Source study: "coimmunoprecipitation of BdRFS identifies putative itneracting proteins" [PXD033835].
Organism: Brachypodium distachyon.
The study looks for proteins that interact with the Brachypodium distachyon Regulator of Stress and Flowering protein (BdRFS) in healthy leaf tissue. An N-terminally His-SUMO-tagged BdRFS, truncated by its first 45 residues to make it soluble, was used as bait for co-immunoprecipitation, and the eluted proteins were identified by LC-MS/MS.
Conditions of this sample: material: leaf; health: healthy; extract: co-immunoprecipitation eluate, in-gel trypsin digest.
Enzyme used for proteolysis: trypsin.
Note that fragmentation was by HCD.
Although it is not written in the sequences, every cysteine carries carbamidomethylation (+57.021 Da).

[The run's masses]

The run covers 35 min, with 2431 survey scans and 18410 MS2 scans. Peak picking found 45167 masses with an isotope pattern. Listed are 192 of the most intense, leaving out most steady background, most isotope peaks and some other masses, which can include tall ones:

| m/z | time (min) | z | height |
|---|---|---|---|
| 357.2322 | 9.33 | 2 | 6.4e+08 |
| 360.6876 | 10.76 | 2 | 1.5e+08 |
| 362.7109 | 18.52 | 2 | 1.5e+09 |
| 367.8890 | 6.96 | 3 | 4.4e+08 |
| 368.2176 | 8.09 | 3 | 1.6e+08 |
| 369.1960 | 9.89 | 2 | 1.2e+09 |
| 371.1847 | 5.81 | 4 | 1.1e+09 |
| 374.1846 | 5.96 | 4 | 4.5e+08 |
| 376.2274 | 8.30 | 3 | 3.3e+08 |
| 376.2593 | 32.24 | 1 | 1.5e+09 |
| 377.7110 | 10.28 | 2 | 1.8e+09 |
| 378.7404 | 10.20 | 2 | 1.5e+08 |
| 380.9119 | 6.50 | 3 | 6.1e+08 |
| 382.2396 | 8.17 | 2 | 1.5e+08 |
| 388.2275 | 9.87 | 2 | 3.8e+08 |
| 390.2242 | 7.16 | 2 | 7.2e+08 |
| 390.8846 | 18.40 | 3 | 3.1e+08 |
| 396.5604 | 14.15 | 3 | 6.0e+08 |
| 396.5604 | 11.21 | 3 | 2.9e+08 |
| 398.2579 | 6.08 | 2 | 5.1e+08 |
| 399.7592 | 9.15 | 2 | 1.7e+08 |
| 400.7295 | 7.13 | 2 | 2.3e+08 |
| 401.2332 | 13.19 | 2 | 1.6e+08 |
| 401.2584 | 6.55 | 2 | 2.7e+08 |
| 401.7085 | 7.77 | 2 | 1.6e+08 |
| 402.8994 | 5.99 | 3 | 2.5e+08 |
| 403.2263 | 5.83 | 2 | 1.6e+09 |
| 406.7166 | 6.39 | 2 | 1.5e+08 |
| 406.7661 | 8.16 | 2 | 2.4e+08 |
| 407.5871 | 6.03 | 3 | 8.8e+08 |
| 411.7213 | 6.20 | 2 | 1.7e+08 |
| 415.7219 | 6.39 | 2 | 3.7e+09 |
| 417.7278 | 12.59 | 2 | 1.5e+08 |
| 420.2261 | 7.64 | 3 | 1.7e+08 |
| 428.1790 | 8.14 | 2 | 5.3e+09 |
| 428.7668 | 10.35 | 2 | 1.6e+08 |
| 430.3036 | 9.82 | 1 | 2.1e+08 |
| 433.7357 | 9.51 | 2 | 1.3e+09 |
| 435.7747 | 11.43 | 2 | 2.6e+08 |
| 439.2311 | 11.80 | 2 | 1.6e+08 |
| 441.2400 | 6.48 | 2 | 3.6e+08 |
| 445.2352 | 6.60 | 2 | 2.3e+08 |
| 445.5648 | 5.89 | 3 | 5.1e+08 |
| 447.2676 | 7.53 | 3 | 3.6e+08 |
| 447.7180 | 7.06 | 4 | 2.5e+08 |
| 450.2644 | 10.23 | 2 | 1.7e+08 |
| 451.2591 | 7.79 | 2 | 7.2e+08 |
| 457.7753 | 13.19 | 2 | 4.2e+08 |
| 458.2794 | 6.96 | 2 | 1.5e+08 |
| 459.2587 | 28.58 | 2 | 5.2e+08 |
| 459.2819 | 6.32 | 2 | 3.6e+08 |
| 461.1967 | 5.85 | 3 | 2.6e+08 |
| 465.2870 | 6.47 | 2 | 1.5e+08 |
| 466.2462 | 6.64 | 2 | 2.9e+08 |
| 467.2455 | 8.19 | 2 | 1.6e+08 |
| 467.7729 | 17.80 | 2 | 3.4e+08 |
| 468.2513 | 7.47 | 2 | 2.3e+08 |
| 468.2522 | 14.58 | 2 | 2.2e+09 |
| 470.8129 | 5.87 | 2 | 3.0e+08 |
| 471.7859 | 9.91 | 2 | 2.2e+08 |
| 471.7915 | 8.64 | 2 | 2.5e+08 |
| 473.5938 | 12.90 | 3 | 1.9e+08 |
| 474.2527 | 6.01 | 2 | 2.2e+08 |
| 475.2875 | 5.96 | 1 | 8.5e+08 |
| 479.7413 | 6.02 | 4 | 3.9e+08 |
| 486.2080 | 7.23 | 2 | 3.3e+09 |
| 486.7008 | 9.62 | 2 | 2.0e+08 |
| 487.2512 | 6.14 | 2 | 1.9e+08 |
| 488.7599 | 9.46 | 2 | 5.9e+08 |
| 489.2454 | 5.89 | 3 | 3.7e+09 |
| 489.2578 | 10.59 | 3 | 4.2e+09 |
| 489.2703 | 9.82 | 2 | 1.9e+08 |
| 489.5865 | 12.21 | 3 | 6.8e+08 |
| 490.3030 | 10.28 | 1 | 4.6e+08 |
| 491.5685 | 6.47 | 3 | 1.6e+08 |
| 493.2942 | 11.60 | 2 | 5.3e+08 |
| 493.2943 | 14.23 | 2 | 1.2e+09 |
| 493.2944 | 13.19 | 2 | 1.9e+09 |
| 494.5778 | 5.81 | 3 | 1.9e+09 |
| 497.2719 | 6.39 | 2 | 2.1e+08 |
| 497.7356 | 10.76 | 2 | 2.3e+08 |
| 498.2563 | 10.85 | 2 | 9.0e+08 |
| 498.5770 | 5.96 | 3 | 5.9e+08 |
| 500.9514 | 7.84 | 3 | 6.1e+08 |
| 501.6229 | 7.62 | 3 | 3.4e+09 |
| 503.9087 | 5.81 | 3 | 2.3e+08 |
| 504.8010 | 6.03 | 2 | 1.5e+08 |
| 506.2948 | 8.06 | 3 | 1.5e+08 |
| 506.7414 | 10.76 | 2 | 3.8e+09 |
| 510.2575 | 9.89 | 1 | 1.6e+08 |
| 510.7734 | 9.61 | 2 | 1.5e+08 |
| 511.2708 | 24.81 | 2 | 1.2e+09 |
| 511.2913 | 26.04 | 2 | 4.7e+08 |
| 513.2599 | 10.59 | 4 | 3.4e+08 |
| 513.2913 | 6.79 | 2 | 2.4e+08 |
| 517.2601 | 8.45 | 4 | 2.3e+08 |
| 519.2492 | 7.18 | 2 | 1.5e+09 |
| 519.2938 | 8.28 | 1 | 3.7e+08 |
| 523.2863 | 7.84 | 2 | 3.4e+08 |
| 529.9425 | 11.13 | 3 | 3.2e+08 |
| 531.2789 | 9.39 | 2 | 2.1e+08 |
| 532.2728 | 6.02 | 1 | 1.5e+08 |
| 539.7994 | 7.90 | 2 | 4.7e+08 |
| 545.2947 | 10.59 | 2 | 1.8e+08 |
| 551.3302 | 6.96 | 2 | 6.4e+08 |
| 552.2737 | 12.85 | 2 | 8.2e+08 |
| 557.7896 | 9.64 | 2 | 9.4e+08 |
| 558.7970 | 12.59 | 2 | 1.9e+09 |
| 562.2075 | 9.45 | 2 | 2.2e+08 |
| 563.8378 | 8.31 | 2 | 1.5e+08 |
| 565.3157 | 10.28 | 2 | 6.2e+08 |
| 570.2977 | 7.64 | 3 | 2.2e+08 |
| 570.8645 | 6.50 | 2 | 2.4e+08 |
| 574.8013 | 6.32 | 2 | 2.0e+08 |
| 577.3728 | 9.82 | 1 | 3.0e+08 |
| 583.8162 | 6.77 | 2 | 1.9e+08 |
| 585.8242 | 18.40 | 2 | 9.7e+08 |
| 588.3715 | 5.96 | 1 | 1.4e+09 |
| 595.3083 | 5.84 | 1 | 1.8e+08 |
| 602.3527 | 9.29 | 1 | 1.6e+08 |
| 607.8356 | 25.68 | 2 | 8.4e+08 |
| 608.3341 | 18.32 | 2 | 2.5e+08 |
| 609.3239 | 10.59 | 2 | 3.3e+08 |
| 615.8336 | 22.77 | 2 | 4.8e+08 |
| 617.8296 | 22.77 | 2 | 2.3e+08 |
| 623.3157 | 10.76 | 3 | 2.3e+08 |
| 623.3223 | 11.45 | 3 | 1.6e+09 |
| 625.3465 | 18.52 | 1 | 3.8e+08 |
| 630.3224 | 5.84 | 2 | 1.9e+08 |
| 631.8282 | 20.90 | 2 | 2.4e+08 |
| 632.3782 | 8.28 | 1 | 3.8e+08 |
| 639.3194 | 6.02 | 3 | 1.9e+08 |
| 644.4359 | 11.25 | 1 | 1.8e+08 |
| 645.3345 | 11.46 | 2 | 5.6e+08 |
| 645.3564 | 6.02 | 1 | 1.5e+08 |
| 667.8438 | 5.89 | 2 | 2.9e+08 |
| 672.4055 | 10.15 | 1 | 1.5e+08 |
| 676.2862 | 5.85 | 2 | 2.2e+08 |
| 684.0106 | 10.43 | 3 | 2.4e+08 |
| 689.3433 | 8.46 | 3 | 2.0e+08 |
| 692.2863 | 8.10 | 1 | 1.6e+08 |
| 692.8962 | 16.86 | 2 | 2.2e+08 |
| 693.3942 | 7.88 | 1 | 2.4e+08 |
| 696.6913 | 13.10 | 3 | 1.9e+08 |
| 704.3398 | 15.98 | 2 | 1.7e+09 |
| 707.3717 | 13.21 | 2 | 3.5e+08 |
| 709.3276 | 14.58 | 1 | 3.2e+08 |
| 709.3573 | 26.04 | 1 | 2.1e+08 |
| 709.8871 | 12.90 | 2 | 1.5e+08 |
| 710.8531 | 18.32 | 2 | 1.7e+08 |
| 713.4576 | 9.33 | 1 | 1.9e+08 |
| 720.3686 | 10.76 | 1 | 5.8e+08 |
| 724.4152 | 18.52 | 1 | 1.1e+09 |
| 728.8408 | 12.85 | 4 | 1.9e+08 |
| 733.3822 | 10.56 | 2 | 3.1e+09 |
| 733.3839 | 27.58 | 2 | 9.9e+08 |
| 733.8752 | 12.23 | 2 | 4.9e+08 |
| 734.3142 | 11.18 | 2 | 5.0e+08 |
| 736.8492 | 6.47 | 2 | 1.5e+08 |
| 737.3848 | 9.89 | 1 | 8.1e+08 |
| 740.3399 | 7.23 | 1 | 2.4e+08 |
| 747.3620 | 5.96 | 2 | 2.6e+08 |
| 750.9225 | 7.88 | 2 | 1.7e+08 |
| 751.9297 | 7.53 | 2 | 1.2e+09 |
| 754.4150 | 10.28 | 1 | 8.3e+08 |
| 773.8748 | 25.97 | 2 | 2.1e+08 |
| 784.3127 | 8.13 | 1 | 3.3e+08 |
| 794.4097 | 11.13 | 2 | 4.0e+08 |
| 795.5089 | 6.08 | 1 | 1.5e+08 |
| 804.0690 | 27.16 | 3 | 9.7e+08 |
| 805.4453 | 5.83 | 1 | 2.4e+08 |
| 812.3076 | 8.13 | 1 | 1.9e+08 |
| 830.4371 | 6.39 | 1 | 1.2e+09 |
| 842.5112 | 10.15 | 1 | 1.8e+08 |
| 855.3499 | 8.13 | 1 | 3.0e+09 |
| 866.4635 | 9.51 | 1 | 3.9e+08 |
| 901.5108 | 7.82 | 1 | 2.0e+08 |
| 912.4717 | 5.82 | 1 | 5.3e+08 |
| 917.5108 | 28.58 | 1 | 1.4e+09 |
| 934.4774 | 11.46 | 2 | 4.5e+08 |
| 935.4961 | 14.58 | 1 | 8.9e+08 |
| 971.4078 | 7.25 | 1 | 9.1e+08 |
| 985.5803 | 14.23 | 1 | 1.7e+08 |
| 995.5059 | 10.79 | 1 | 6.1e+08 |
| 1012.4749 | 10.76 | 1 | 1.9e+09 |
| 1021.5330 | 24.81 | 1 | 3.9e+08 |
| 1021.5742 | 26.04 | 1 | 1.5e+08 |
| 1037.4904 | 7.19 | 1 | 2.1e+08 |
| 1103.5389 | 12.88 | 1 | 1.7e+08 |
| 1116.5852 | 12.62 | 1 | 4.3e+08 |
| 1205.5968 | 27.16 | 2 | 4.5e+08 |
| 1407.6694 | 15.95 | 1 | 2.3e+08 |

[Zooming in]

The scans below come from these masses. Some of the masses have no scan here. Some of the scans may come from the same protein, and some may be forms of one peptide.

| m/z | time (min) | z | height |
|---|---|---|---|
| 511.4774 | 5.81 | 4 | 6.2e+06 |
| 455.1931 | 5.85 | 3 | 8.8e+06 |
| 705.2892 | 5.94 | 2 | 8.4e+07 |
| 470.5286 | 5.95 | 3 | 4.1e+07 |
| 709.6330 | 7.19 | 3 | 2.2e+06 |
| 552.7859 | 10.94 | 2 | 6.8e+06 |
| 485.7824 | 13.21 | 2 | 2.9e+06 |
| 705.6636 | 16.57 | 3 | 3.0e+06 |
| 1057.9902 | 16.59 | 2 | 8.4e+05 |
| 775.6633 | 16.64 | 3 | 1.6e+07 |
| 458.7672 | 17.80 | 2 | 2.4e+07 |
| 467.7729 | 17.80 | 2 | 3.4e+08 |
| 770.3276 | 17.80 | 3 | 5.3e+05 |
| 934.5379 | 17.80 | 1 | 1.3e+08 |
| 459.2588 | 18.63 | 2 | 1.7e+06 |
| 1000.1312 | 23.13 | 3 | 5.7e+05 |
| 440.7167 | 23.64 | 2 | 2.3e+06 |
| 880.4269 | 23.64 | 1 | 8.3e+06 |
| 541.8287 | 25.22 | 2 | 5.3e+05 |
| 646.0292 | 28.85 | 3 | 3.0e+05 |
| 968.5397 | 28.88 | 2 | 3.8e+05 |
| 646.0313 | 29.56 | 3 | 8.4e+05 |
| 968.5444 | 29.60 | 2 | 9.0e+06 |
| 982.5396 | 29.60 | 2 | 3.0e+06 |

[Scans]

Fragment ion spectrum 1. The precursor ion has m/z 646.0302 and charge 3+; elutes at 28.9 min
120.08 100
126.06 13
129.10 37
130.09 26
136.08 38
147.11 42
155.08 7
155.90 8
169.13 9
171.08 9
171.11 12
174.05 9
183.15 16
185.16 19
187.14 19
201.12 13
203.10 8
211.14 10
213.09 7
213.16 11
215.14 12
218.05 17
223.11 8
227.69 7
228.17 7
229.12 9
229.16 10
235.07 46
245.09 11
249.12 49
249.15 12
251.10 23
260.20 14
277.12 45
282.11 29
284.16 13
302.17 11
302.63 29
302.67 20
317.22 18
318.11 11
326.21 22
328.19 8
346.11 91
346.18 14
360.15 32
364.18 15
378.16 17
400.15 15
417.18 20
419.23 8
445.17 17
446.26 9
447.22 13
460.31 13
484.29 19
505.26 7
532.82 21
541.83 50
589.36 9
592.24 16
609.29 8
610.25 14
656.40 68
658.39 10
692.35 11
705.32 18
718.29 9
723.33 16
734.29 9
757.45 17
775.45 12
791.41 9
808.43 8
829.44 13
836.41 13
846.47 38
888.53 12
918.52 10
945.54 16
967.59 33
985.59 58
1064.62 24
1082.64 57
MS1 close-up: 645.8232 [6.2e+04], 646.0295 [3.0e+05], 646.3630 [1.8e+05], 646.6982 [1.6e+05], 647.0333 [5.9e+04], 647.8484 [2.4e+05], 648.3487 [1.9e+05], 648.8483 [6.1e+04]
Peptide call: FETLSYLPPLSVESLLK
Confidence in the match: secure
Annotated peaks: 120.08 imm F; 985.59 y9; 1082.64 y10; 541.83 y10(2+); 249.12 a2; 277.12 b2; 147.11 y1; 136.08 imm Y; 129.10 y1-18; 967.59 y9-18; 360.15 b3-18; 130.09 y1-17; 1064.62 y10-18; 251.10 internal-SY; 532.82 y10-18(2+); 484.29 y9-18(2+); 187.14 y3(2+); 378.16 b3; 757.45 y7-18; 723.33 b6-18; 183.15 internal-LP-28; 364.18 internal-LSY; 260.20 y2; 346.18 internal-LSY-18; 284.16 internal-TLS-18; 201.12 internal-LS; 836.41 b7-18; 460.31 y4; 775.45 y7; 215.14 internal-TL; 888.53 y8; 302.17 internal-TLS; 211.14 internal-LP; 589.36 y5; 229.12 internal-VE; 223.11 internal-SY-28

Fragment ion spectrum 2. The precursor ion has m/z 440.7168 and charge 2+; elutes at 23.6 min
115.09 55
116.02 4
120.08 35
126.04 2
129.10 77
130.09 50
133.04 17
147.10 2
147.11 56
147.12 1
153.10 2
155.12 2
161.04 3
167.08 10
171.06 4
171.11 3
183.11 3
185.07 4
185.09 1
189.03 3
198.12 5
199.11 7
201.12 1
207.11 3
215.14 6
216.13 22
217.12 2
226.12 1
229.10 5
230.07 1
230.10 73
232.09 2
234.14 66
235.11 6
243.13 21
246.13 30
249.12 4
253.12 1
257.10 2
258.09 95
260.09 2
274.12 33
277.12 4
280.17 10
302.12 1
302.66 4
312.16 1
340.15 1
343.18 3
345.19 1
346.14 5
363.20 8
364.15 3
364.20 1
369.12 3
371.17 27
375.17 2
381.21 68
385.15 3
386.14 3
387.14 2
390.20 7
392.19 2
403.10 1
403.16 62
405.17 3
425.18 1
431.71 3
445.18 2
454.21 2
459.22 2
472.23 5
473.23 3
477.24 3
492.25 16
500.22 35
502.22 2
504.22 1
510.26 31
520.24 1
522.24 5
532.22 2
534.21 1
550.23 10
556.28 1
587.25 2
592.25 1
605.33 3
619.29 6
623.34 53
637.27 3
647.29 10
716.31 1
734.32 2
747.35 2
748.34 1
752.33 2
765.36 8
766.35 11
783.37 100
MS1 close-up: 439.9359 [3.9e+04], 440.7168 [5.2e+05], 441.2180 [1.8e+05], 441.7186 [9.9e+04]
Peptide call: PCLEFSK
Confidence in the match: secure
Annotated peaks: 783.37 y6; 258.09 b2; 129.10 y1-18; 230.10 a2; 381.21 y3; 234.14 y2; 403.16 internal-CLE; 147.11 y1; 623.34 y5; 130.09 y1-17; 500.22 b4; 120.08 imm F; 274.12 internal-CL; 510.26 y4; 246.13 internal-CL-28; 371.17 b3; 216.13 y2-18; 243.13 internal-LE; 133.04 imm C(cam); 492.25 y4-18; 766.35 y6-17; 647.29 b5; 550.23 internal-CLEF; 765.36 y6-18; 363.20 y3-18; 390.20 internal-LEF; 235.11 internal-FS; 619.29 a5; 215.14 internal-LE-28; 346.14 internal-EFS-18; 249.12 internal-EF-28; 277.12 internal-EF; 605.33 y5-18; 385.15 internal-CLE-18; 431.71 prec-18(2+); 343.18 a3; 477.24 internal-LEFS; 364.15 internal-EFS; 207.11 internal-FS-28; 734.32 b6; 217.12 y2-17; 392.19 y6(2+); 716.31 b6-18

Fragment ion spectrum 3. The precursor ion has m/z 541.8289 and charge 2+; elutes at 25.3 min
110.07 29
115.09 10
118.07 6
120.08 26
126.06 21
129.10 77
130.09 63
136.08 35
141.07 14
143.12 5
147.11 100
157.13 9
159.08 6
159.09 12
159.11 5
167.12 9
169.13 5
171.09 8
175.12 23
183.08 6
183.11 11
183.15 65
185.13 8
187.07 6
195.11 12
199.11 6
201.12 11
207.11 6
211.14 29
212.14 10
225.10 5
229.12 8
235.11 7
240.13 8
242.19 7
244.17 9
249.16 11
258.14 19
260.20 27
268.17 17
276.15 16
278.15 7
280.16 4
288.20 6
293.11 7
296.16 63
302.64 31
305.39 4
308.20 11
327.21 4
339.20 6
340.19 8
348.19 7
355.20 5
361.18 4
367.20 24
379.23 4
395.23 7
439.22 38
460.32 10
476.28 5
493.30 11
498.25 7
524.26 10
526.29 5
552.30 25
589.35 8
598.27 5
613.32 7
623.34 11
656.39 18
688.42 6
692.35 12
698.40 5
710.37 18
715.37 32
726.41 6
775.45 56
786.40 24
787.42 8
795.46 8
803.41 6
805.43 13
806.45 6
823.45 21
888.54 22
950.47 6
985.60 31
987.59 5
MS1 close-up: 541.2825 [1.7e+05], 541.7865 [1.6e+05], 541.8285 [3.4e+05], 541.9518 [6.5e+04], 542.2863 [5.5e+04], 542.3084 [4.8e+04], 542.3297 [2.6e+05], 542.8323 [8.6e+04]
Against scan 1, the neutral mass is about 853.43 Da lighter. Shared peaks include that scan's y1, y2, y4, y5, y7, y8 and y9.
Peptide call: PPLSVESLLK
Confidence in the match: secure
Annotated peaks: 147.11 y1; 129.10 y1-18; 130.09 y1-17; 775.45 y7; 985.60 y9; 260.20 y2; 888.54 y8; 823.45 b8; 710.37 b7; 805.43 b8-18; 692.35 b7-18; 195.11 b2; 623.34 b6; 308.20 b3; 493.30 y9(2+); 460.32 y4; 167.12 a2; 795.46 a8; 589.35 y5; 242.19 y2-18; 395.23 b4; 613.32 internal-PLSVES; 688.42 y6; 476.28 b5-18; 526.29 internal-PLSVE

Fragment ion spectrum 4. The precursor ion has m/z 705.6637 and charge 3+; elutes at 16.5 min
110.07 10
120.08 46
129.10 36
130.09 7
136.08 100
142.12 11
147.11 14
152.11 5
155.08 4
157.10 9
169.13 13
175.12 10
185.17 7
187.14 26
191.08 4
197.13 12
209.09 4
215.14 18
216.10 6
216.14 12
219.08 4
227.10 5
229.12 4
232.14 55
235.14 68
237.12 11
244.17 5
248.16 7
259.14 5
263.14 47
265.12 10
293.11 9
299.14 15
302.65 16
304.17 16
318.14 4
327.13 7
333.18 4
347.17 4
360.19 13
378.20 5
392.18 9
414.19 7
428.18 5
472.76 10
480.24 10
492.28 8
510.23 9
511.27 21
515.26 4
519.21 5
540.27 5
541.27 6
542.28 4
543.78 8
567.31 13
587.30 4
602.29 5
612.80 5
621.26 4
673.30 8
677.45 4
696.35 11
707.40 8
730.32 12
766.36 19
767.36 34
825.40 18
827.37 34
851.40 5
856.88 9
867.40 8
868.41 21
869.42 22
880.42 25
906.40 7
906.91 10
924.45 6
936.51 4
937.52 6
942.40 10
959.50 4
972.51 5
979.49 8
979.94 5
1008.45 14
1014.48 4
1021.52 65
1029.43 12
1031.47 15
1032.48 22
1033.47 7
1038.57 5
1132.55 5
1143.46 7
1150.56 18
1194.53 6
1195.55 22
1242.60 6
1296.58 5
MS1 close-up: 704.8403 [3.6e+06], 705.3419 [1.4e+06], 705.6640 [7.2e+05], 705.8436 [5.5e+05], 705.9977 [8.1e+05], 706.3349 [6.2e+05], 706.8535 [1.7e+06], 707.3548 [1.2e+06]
Peptide call: VGFVFREHNSS(+27.99)PGYYDGR
Confidence in the match: probable
Annotated peaks: 136.08 imm Y; 232.14 y2; 120.08 imm F; 129.10 a2; 827.37 y7; 304.17 b3; 1008.45 y17(2+); 730.32 y6; 1029.43 y9; 906.91 y15(2+) isotope; 942.40 y8; 110.07 imm H; 175.12 y1; 510.23 y4; 856.88 y14(2+); 157.10 b2; 673.30 y5; 543.78 b9(2+); 414.19 y7(2+); 1143.46 y10; 906.40 y15(2+); 972.51 b8; 979.94 y16(2+); 587.30 b10(2+); 318.14 internal-PGY; 347.17 y3

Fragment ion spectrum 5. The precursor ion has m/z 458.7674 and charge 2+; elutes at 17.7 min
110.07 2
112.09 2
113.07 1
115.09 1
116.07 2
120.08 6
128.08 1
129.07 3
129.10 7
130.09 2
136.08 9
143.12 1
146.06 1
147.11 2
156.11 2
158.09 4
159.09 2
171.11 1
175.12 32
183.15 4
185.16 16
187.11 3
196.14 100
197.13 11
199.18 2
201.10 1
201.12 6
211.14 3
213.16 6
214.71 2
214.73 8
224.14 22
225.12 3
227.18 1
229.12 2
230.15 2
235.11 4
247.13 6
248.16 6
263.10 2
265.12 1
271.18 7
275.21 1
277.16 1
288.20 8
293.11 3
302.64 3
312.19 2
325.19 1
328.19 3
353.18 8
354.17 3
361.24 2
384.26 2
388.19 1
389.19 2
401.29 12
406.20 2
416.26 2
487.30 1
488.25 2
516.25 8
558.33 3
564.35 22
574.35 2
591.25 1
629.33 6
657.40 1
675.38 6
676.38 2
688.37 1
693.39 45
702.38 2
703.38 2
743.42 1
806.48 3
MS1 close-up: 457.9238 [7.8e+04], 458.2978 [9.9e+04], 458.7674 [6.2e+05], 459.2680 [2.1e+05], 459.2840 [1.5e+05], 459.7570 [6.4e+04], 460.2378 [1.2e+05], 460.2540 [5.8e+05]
Peptide call: no confident match

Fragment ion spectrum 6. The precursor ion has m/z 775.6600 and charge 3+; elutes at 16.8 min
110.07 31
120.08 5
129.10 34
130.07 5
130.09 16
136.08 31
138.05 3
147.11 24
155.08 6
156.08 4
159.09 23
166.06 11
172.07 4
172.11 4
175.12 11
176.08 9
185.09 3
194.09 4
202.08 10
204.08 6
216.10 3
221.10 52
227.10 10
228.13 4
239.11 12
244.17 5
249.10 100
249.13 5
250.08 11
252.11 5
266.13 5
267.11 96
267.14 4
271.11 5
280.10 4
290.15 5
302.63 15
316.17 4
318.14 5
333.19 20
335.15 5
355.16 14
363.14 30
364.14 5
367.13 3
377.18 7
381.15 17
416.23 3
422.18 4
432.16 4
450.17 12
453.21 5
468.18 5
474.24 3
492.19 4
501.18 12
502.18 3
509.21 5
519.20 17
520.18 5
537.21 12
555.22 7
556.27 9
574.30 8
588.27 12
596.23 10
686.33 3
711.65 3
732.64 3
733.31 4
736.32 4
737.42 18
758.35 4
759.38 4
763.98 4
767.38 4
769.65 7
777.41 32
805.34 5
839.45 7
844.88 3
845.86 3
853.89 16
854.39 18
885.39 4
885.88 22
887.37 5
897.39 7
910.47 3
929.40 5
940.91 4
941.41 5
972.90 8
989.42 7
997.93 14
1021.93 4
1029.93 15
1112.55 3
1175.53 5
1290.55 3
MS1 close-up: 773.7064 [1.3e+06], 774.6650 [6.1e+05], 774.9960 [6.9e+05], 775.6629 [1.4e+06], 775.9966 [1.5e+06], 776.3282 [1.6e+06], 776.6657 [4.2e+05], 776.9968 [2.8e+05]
Peptide call: EHNSSPGYYDGRYW(+31.99)TM(+15.99)WK
Confidence in the match: outside chance
Annotated peaks: 249.10 b2-18; 267.11 b2; 129.10 y1-18; 136.08 imm Y; 110.07 imm H; 363.14 b3-18; 147.11 y1; 159.09 imm W; 885.88 y13(2+); 333.19 y2; 381.15 b3; 130.09 y1-17; 1029.93 y16(2+); 997.93 y16-64(2+); 450.17 b4-18; 537.21 b5-18; 588.27 y8(2+); 239.11 a2; 202.08 internal-NS; 596.23 internal-PGYYD; 556.27 y8-64(2+); 972.90 y15(2+); 769.65 prec-18(3+); 555.22 b5; 155.08 internal-PG; 252.11 internal-HN; 318.14 internal-PGY; 468.18 b4; 509.21 b9-18(2+); 929.40 y14(2+); 1175.53 y8; 316.17 y2-17; 1290.55 y9; 185.09 internal-SP; 416.23 y3-64; 732.64 y17(3+)

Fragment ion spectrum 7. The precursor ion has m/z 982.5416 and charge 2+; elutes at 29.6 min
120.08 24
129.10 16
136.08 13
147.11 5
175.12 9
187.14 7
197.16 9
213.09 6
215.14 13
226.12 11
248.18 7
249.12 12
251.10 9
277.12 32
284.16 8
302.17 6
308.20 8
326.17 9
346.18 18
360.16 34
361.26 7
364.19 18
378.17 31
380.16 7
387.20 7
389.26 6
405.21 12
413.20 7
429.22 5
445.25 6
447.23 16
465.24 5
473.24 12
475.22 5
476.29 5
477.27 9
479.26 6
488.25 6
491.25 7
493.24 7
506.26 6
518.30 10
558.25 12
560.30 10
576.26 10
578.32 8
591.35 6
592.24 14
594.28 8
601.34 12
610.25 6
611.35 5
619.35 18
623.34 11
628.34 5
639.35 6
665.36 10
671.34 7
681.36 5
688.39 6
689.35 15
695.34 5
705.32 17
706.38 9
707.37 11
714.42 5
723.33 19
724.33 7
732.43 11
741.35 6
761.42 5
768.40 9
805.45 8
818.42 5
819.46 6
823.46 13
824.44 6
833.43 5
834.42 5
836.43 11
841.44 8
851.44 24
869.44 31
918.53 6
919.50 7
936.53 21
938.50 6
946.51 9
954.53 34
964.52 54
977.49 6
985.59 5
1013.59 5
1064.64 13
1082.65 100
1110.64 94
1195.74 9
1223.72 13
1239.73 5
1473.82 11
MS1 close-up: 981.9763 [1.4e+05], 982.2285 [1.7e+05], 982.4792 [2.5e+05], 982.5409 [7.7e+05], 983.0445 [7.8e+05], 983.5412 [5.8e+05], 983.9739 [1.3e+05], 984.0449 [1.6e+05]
Peptide call: FETLSYLPPLSVES(+27.99)LLK
Confidence in the match: outside chance
Next best: FETLSYLPPLS(+27.99)VESLLK [outside chance]
Annotated peaks (best match): 1110.64 y10; 360.16 b3-18; 277.12 b2; 378.17 b3; 120.08 imm F; 723.33 b6-18; 364.19 internal-LSY; 346.18 internal-LSY-18; 129.10 y1-18; 1223.72 y11; 136.08 imm Y; 473.24 b4-18; 249.12 a2; 1473.82 y13; 836.43 b7-18; 623.34 internal-PPLSVE; 477.27 internal-LSYL; 308.20 internal-LPP; 284.16 internal-TLS-18; 491.25 b4; 741.35 b6; 302.17 internal-TLS; 1013.59 y9; 147.11 y1

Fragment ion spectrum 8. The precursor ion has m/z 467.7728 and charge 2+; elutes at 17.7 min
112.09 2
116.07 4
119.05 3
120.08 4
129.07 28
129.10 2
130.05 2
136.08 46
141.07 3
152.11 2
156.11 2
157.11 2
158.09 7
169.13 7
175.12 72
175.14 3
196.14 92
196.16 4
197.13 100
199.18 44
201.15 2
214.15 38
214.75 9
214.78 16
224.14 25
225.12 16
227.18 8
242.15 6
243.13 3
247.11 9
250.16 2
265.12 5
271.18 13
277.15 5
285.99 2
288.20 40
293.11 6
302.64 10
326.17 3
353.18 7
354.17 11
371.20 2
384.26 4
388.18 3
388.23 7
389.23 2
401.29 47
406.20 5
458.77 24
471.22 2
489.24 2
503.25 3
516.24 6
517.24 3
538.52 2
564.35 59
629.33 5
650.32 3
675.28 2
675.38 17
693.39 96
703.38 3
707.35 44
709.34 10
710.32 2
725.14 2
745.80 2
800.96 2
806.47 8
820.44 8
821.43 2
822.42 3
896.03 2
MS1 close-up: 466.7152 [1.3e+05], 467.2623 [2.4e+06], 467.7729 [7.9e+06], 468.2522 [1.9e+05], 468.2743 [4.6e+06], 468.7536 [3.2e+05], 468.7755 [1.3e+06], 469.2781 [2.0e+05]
Peptide call: QIEYLIR
Confidence in the match: secure
Annotated peaks: 693.39 y5; 175.12 y1; 564.35 y4; 401.29 y3; 136.08 imm Y; 199.18 internal-LI-28; 288.20 y2; 214.15 a2; 224.14 b2-18; 458.77 prec-18(2+); 675.38 y5-18; 225.12 b2-17; 271.18 y2-17; 354.17 b3-17; 806.47 y6; 227.18 internal-LI; 353.18 b3-18; 158.09 y1-17; 242.15 b2; 516.24 b4-18; 293.11 internal-EY; 629.33 b5-18; 406.20 internal-IEY; 277.15 internal-YL; 265.12 internal-EY-28; 384.26 y3-17; 243.13 internal-IE; 112.09 imm R-17; 157.11 y1-18

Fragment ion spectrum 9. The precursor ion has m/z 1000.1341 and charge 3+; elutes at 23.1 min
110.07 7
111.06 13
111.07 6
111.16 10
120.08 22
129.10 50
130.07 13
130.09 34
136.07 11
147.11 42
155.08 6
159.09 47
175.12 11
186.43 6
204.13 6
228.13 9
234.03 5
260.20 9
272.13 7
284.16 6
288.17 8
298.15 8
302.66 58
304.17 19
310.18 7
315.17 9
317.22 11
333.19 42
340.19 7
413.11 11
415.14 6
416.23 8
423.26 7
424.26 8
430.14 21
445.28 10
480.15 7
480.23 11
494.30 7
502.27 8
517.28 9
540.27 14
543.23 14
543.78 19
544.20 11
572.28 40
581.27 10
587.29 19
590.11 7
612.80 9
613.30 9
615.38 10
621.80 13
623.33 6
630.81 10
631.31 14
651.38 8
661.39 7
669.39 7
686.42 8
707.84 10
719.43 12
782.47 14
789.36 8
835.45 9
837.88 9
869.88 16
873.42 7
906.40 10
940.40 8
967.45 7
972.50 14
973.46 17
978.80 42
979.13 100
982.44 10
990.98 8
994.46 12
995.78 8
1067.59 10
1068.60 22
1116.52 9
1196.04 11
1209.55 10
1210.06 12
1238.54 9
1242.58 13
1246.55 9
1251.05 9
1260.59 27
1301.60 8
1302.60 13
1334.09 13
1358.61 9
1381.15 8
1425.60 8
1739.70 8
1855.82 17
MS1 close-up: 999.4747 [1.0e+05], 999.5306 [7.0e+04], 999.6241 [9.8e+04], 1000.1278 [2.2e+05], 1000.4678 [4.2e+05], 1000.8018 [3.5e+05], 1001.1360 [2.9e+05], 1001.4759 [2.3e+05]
Against scan 4, the neutral mass is about 883.41 Da heavier. The peaks in common include scan 4's b3, b8, b9(2+) and b10(2+).
Peptide call: VGFVFREHNSSPGYYDGRYWTM(+15.99)WK
Confidence in the match: secure
Annotated peaks: 129.10 a2; 159.09 imm W; 333.19 y2; 147.11 y1; 572.28 y8(2+); 130.09 y1-17; 1260.59 b11; 120.08 imm F; 304.17 b3; 587.29 b10(2+); 543.78 b9(2+); 1855.82 b16; 869.88 y13(2+); 540.27 y8-64(2+); 631.31 b11(2+) isotope; 972.50 b8; 1242.58 b11-18; 621.80 b11-18(2+); 994.46 prec-17(3+); 136.07 imm Y; 480.23 y3; 581.27 y4; 707.84 b13(2+); 630.81 b11(2+); 1209.55 b20(2+); 835.45 b7; 837.88 y13-64(2+); 1116.52 b19(2+); 517.28 y4-64; 1251.05 b21-18(2+); 416.23 y3-64; 110.07 imm H; 272.13 internal-SSP

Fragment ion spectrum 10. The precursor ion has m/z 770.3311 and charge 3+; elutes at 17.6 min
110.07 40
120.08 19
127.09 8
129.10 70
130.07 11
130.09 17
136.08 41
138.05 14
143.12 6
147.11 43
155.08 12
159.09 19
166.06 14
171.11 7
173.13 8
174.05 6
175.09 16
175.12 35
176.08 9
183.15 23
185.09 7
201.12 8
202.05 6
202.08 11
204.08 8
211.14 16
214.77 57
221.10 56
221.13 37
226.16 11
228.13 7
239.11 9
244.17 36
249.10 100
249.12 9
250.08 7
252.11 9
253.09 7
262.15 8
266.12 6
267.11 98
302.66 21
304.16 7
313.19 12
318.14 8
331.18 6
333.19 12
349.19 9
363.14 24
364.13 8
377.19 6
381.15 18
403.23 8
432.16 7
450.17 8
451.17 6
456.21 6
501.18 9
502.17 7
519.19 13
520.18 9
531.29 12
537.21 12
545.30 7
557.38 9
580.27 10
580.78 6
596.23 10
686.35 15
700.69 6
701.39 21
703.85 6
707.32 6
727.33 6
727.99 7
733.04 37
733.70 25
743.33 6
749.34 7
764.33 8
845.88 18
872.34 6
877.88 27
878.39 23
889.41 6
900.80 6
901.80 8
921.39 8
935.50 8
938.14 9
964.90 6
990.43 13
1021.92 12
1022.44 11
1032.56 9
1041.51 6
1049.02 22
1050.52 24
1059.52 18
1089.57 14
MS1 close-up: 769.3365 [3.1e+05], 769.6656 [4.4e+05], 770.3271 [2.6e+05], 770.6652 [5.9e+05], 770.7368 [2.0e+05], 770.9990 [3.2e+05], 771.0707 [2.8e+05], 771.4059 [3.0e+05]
Peptide call: EHNSSPGYYDGRYW(+31.99)TMWK
Confidence in the match: outside chance
Next best: EHNSSPGYYDGRYWTM(+31.99)WK [outside chance]
Annotated peaks (best match): 249.10 b2-18; 267.11 b2; 129.10 y1-18; 147.11 y1; 136.08 imm Y; 110.07 imm H; 877.88 y13(2+); 363.14 b3-18; 159.09 imm W; 381.15 b3; 130.09 y1-17; 537.21 b5-18; 1021.92 y16(2+); 333.19 y2; 580.27 y8(2+); 596.23 internal-PGYYD; 239.11 a2; 364.13 b3-17; 764.33 prec-18(3+); 318.14 internal-PGY; 450.17 b4-18; 921.39 y14(2+); 964.90 y15(2+); 377.19 internal-GRY; 872.34 b8

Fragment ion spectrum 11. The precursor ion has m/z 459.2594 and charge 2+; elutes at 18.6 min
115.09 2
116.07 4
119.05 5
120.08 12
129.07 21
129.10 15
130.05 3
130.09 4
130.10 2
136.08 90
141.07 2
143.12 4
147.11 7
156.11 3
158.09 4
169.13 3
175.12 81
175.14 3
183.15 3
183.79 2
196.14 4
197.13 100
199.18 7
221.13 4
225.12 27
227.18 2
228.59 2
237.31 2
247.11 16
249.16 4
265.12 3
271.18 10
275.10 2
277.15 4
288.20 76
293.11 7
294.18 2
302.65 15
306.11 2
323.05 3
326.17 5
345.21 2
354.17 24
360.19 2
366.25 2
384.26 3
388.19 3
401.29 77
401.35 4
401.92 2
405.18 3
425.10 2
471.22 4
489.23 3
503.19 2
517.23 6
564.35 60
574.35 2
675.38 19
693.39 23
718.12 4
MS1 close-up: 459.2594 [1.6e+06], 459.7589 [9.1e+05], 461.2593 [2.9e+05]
Against scan 8, the neutral mass is about 17.03 Da lighter. The peaks in common include that scan's y1, y2, y3, y4 and y5. Moved by the same mass: that scan's b2 to 225.12.
Peptide call: (-17.03)-QIEYLIR
Confidence in the match: secure
Annotated peaks: 197.13 a2; 136.08 imm Y; 175.12 y1; 401.29 y3; 288.20 y2; 564.35 y4; 225.12 b2; 354.17 b3; 693.39 y5; 675.38 y5-18; 271.18 y2-17; 199.18 internal-LI-28; 293.11 internal-EY; 517.23 b4; 326.17 a3; 158.09 y1-17; 277.15 internal-YL; 249.16 internal-YL-28; 265.12 internal-EY-28; 384.26 y3-17; 489.23 a4; 275.10 internal-EY-18; 227.18 internal-LI

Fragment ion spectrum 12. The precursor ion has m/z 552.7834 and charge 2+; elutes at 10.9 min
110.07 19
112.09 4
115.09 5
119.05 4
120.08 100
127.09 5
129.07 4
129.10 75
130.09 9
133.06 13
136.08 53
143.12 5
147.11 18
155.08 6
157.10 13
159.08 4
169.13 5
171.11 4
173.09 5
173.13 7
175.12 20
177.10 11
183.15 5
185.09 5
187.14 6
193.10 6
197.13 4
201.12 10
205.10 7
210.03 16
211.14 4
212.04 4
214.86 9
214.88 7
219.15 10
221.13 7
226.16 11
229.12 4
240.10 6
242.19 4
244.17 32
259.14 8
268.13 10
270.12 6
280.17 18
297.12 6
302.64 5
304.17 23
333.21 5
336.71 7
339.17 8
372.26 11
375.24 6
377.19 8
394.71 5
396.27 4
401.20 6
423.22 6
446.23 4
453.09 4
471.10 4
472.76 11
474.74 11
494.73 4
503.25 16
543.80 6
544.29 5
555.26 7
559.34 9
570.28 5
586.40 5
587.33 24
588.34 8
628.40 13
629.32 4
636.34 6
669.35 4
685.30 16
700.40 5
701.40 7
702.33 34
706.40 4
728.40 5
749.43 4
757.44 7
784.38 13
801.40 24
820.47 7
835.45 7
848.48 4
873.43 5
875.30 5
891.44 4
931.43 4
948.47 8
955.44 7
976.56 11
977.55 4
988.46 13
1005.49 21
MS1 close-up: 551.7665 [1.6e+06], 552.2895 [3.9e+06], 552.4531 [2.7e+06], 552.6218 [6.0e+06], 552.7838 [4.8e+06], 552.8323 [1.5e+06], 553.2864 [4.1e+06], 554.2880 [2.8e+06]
Against scan 4, the neutral mass is about 1010.42 Da lighter. Recurring here: that scan's b2 and b3. Shifted by that mass, divided by the ion's charge: scan 4's y15(2+) to 401.20 (y6(2+) here), y16(2+) to 474.74 (y7(2+) here), y17(2+) to 503.25 (y8(2+) here).
Peptide call: VGFVFREHN
Confidence in the match: secure
Annotated peaks: 120.08 imm F; 129.10 a2; 702.33 y5; 801.40 y6; 304.17 b3; 1005.49 y8; 110.07 imm H; 685.30 y5-17; 503.25 y8(2+); 157.10 b2; 133.06 y1; 784.38 y6-17; 988.46 y8-17; 177.10 internal-GF-28; 474.74 y7(2+); 948.47 y7; 555.26 y4; 205.10 internal-GF; 835.45 b7; 270.12 y2; 401.20 y6(2+); 570.28 internal-FREH; 112.09 imm R-17; 494.73 y8-17(2+); 931.43 y7-17; 706.40 b6

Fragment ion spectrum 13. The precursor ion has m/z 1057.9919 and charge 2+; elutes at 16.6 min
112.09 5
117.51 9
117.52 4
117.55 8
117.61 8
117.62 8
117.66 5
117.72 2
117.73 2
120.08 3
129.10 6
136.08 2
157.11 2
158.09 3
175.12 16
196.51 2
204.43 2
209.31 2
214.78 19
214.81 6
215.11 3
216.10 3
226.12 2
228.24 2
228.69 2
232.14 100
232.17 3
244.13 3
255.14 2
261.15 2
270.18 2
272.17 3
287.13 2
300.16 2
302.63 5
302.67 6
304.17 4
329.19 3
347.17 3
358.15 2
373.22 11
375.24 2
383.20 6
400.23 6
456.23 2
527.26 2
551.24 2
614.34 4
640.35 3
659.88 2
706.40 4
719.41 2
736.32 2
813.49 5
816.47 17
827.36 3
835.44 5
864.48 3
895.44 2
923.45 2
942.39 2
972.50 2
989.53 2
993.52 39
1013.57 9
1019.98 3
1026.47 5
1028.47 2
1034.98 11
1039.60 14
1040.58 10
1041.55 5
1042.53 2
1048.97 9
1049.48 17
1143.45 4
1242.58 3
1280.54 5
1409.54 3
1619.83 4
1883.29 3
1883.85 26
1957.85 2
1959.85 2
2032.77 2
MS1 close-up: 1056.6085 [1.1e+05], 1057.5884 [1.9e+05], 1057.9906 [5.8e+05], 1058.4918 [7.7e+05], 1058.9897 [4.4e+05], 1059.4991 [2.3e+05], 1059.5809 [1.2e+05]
Same neutral mass as scan 4, at another charge and at about the same time. Recurring here: that scan's b3, b8, y1, y2, y3, y7, y8 and y10.
Peptide call: VGFVFREHNSS(+27.99)PGYYDGR
Confidence in the match: probable
Annotated peaks: 232.14 y2; 1883.85 b16; 1049.48 prec-17(2+); 175.12 y1; 1048.97 prec-18(2+); 129.10 a2; 112.09 imm R-17; 835.44 b7; 1280.54 y11; 304.17 b3; 706.40 b6; 1143.45 y10; 120.08 imm F; 215.11 y2-17; 158.09 y1-17; 827.36 y7; 347.17 y3; 157.11 y1-18; 972.50 b8; 942.39 y8; 136.08 imm Y

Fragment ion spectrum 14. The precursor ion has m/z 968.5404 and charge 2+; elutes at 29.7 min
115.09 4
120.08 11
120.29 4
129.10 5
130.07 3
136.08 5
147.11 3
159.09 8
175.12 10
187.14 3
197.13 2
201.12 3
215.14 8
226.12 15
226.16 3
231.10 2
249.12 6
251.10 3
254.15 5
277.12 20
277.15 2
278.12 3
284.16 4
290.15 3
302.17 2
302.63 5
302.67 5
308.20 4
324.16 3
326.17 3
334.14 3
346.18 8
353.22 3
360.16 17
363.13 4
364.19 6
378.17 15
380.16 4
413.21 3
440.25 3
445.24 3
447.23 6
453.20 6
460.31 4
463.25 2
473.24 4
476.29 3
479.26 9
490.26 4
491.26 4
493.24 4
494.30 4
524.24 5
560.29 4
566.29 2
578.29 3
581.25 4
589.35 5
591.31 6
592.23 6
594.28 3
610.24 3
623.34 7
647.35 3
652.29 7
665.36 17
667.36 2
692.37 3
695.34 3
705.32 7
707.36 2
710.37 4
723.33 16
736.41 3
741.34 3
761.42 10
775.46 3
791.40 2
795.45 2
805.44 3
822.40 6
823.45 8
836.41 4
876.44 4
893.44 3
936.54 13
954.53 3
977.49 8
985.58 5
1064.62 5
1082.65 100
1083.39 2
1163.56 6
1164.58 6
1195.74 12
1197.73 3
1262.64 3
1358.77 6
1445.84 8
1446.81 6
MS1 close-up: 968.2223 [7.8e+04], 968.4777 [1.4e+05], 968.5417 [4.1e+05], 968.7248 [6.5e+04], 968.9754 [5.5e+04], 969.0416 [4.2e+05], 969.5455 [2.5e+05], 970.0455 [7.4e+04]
Same neutral mass as scan 1, in a different charge state. The peaks in common include that scan's b2, b3, y1, y4, y5, y7, y9 and y10.
Peptide call: FETLSYLPPLSVESLLK
Confidence in the match: secure
Annotated peaks: 1082.65 y10; 277.12 b2; 360.16 b3-18; 723.33 b6-18; 378.17 b3; 1195.74 y11; 120.08 imm F; 346.18 internal-LSY-18; 1445.84 y13; 215.14 internal-TL; 623.34 internal-PPLSVE; 249.12 a2; 1358.77 y12; 364.19 internal-LSY; 129.10 y1-18; 985.58 y9; 136.08 imm Y; 589.35 y5; 1064.62 y10-18; 473.24 b4-18; 460.31 y4; 491.26 b4; 284.16 internal-TLS-18; 836.41 b7-18; 494.30 internal-PPLSV; 308.20 internal-LPP; 147.11 y1; 741.34 b6; 187.14 internal-TL-28; 775.46 y7; 201.12 internal-LS; 578.29 b5; 251.10 internal-SY; 231.10 internal-ET; 302.17 internal-TLS; 463.25 a4; 197.13 internal-TL-18

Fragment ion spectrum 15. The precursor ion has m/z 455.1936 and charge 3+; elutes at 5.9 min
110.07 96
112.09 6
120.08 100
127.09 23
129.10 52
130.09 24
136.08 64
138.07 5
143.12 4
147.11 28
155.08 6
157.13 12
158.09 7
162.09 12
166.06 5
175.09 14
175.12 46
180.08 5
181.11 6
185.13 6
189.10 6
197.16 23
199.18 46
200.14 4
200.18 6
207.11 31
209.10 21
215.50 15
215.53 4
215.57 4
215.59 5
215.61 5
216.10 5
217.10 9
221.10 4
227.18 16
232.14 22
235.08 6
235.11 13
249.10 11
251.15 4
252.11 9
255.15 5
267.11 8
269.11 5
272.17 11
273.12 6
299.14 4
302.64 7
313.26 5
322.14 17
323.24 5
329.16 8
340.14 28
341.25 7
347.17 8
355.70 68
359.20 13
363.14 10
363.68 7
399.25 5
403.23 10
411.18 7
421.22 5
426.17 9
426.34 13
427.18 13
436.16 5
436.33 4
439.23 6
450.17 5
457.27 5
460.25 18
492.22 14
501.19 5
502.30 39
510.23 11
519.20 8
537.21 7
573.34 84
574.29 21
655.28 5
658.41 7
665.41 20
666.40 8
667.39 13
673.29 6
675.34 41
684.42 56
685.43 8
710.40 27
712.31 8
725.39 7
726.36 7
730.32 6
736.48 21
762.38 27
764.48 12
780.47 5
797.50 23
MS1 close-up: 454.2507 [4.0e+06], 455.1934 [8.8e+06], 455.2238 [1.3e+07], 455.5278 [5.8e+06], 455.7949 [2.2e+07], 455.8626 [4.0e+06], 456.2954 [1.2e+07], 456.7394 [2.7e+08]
Peptide call: EHNSS(-18.01)PGYYDGR
Confidence in the match: outside chance
Next best: EHNS(-18.01)SPGYYDGR [outside chance]
Annotated peaks (best match): 110.07 imm H; 136.08 imm Y; 175.12 y1; 232.14 y2; 492.22 y9(2+); 249.10 b2-18; 510.23 y4; 363.14 b3-18; 347.17 y3; 712.31 y6-18; 519.20 b5-18; 267.11 b2; 158.09 y1-17; 537.21 b5; 730.32 y6; 112.09 imm R-17; 673.29 y5; 269.11 b5(2+); 450.17 b4-18; 655.28 y5-18

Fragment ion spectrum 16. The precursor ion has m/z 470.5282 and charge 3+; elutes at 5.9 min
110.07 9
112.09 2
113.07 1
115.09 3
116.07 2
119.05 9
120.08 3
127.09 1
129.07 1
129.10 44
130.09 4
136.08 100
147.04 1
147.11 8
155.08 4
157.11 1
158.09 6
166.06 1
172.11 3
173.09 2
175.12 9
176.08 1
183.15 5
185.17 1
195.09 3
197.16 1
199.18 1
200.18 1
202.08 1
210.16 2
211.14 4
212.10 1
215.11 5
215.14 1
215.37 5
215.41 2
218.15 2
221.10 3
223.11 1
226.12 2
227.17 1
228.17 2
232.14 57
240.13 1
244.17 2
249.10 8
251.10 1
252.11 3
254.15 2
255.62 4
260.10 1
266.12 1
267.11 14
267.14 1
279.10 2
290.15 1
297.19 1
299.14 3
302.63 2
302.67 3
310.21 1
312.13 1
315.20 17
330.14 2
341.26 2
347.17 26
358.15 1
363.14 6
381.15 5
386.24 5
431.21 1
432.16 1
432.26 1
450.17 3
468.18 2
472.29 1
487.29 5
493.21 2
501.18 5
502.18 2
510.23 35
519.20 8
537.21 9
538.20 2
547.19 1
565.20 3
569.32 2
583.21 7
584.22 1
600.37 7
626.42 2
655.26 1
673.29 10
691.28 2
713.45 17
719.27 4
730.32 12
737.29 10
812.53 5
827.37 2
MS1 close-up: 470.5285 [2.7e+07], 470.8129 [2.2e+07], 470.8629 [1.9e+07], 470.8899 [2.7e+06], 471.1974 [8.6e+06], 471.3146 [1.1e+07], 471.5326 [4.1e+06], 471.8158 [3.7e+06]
Against scan 13, this peptide measures about 705.41 Da lighter. Shared peaks include that scan's y1, y2, y3 and y7.
Peptide call: EHNSS(+27.99)PGYYDGR
Confidence in the match: probable
Annotated peaks: 136.08 imm Y; 232.14 y2; 510.23 y4; 347.17 y3; 267.11 b2; 730.32 y6; 673.29 y5; 737.29 b7; 110.07 imm H; 175.12 y1; 249.10 b2-18; 583.21 b5; 363.14 b3-18; 158.09 y1-17; 215.11 y2-17; 381.15 b3; 719.27 b7-18; 155.08 internal-PG; 255.62 y4(2+); 450.17 b4-18; 565.20 b5-18; 252.11 internal-HN; 330.14 y3-17; 827.37 y7; 493.21 y4-17; 112.09 imm R-17; 468.18 b4; 279.10 internal-YD; 251.10 internal-YD-28; 127.09 internal-PG-28; 202.08 internal-NS; 157.11 y1-18

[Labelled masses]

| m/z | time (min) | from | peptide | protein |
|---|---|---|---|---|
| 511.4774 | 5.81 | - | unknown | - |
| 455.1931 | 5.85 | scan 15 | EHNSS(-18.01)PGYYDGR (only a guess) | Ribulose bisphosphate carboxylase small subunit, chloroplastic (I1IIT7), if the peptide is right |
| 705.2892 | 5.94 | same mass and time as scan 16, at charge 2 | EHNSS(+27.99)PGYYDGR | Ribulose bisphosphate carboxylase small subunit, chloroplastic (I1IIT7) |
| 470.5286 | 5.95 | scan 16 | EHNSS(+27.99)PGYYDGR | Ribulose bisphosphate carboxylase small subunit, chloroplastic (I1IIT7) |
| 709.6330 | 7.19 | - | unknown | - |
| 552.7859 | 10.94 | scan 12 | VGFVFREHN | Ribulose bisphosphate carboxylase small subunit, chloroplastic (I1IIT7) |
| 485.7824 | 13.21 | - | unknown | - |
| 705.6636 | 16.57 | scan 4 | VGFVFREHNSS(+27.99)PGYYDGR | Ribulose bisphosphate carboxylase small subunit, chloroplastic (I1IIT7) |
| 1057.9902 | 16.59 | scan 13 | VGFVFREHNSS(+27.99)PGYYDGR | Ribulose bisphosphate carboxylase small subunit, chloroplastic (I1IIT7) |
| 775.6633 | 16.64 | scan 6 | EHNSSPGYYDGRYW(+31.99)TM(+15.99)WK (only a guess) | Ribulose bisphosphate carboxylase small subunit, chloroplastic (I1IIT7), if the peptide is right |
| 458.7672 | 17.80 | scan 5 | unknown | - |
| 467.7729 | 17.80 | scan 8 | QIEYLIR | Ribulose bisphosphate carboxylase small subunit, chloroplastic (I1IIT7) |
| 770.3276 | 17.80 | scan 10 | EHNSSPGYYDGRYW(+31.99)TMWK (only a guess) | Ribulose bisphosphate carboxylase small subunit, chloroplastic (I1IIT7), if the peptide is right |
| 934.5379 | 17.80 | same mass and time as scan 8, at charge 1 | QIEYLIR | Ribulose bisphosphate carboxylase small subunit, chloroplastic (I1IIT7) |
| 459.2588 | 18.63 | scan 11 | (-17.03)-QIEYLIR | Ribulose bisphosphate carboxylase small subunit, chloroplastic (I1IIT7) |
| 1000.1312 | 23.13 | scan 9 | VGFVFREHNSSPGYYDGRYWTM(+15.99)WK | Ribulose bisphosphate carboxylase small subunit, chloroplastic (I1IIT7) |
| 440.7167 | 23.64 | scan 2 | PCLEFSK | Ribulose bisphosphate carboxylase small subunit, chloroplastic (I1IIT7) |
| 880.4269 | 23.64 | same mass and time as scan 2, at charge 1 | PCLEFSK | Ribulose bisphosphate carboxylase small subunit, chloroplastic (I1IIT7) |
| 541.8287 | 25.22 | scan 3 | PPLSVESLLK | Ribulose bisphosphate carboxylase small subunit, chloroplastic (I1IIT7) |
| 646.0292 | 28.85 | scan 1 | FETLSYLPPLSVESLLK | Ribulose bisphosphate carboxylase small subunit, chloroplastic (I1IIT7) |
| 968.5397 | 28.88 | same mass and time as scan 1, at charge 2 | FETLSYLPPLSVESLLK | Ribulose bisphosphate carboxylase small subunit, chloroplastic (I1IIT7) |
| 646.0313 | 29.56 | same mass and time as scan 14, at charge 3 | FETLSYLPPLSVESLLK | Ribulose bisphosphate carboxylase small subunit, chloroplastic (I1IIT7) |
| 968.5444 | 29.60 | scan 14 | FETLSYLPPLSVESLLK | Ribulose bisphosphate carboxylase small subunit, chloroplastic (I1IIT7) |
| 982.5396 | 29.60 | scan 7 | FETLSYLPPLSVES(+27.99)LLK (only a guess) | Ribulose bisphosphate carboxylase small subunit, chloroplastic (I1IIT7), if the peptide is right |

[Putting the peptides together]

- Scans 1, 2, 3, 4, 8, 9, 11, 12, 13, 14 and 16: 8 peptides of Ribulose bisphosphate carboxylase small subunit, chloroplastic (LOC100840557, I1IIT7). These scans cover residues 59-82 and 87-117 of its 175 residues. Scans 6, 7, 10 and 15 may belong here too.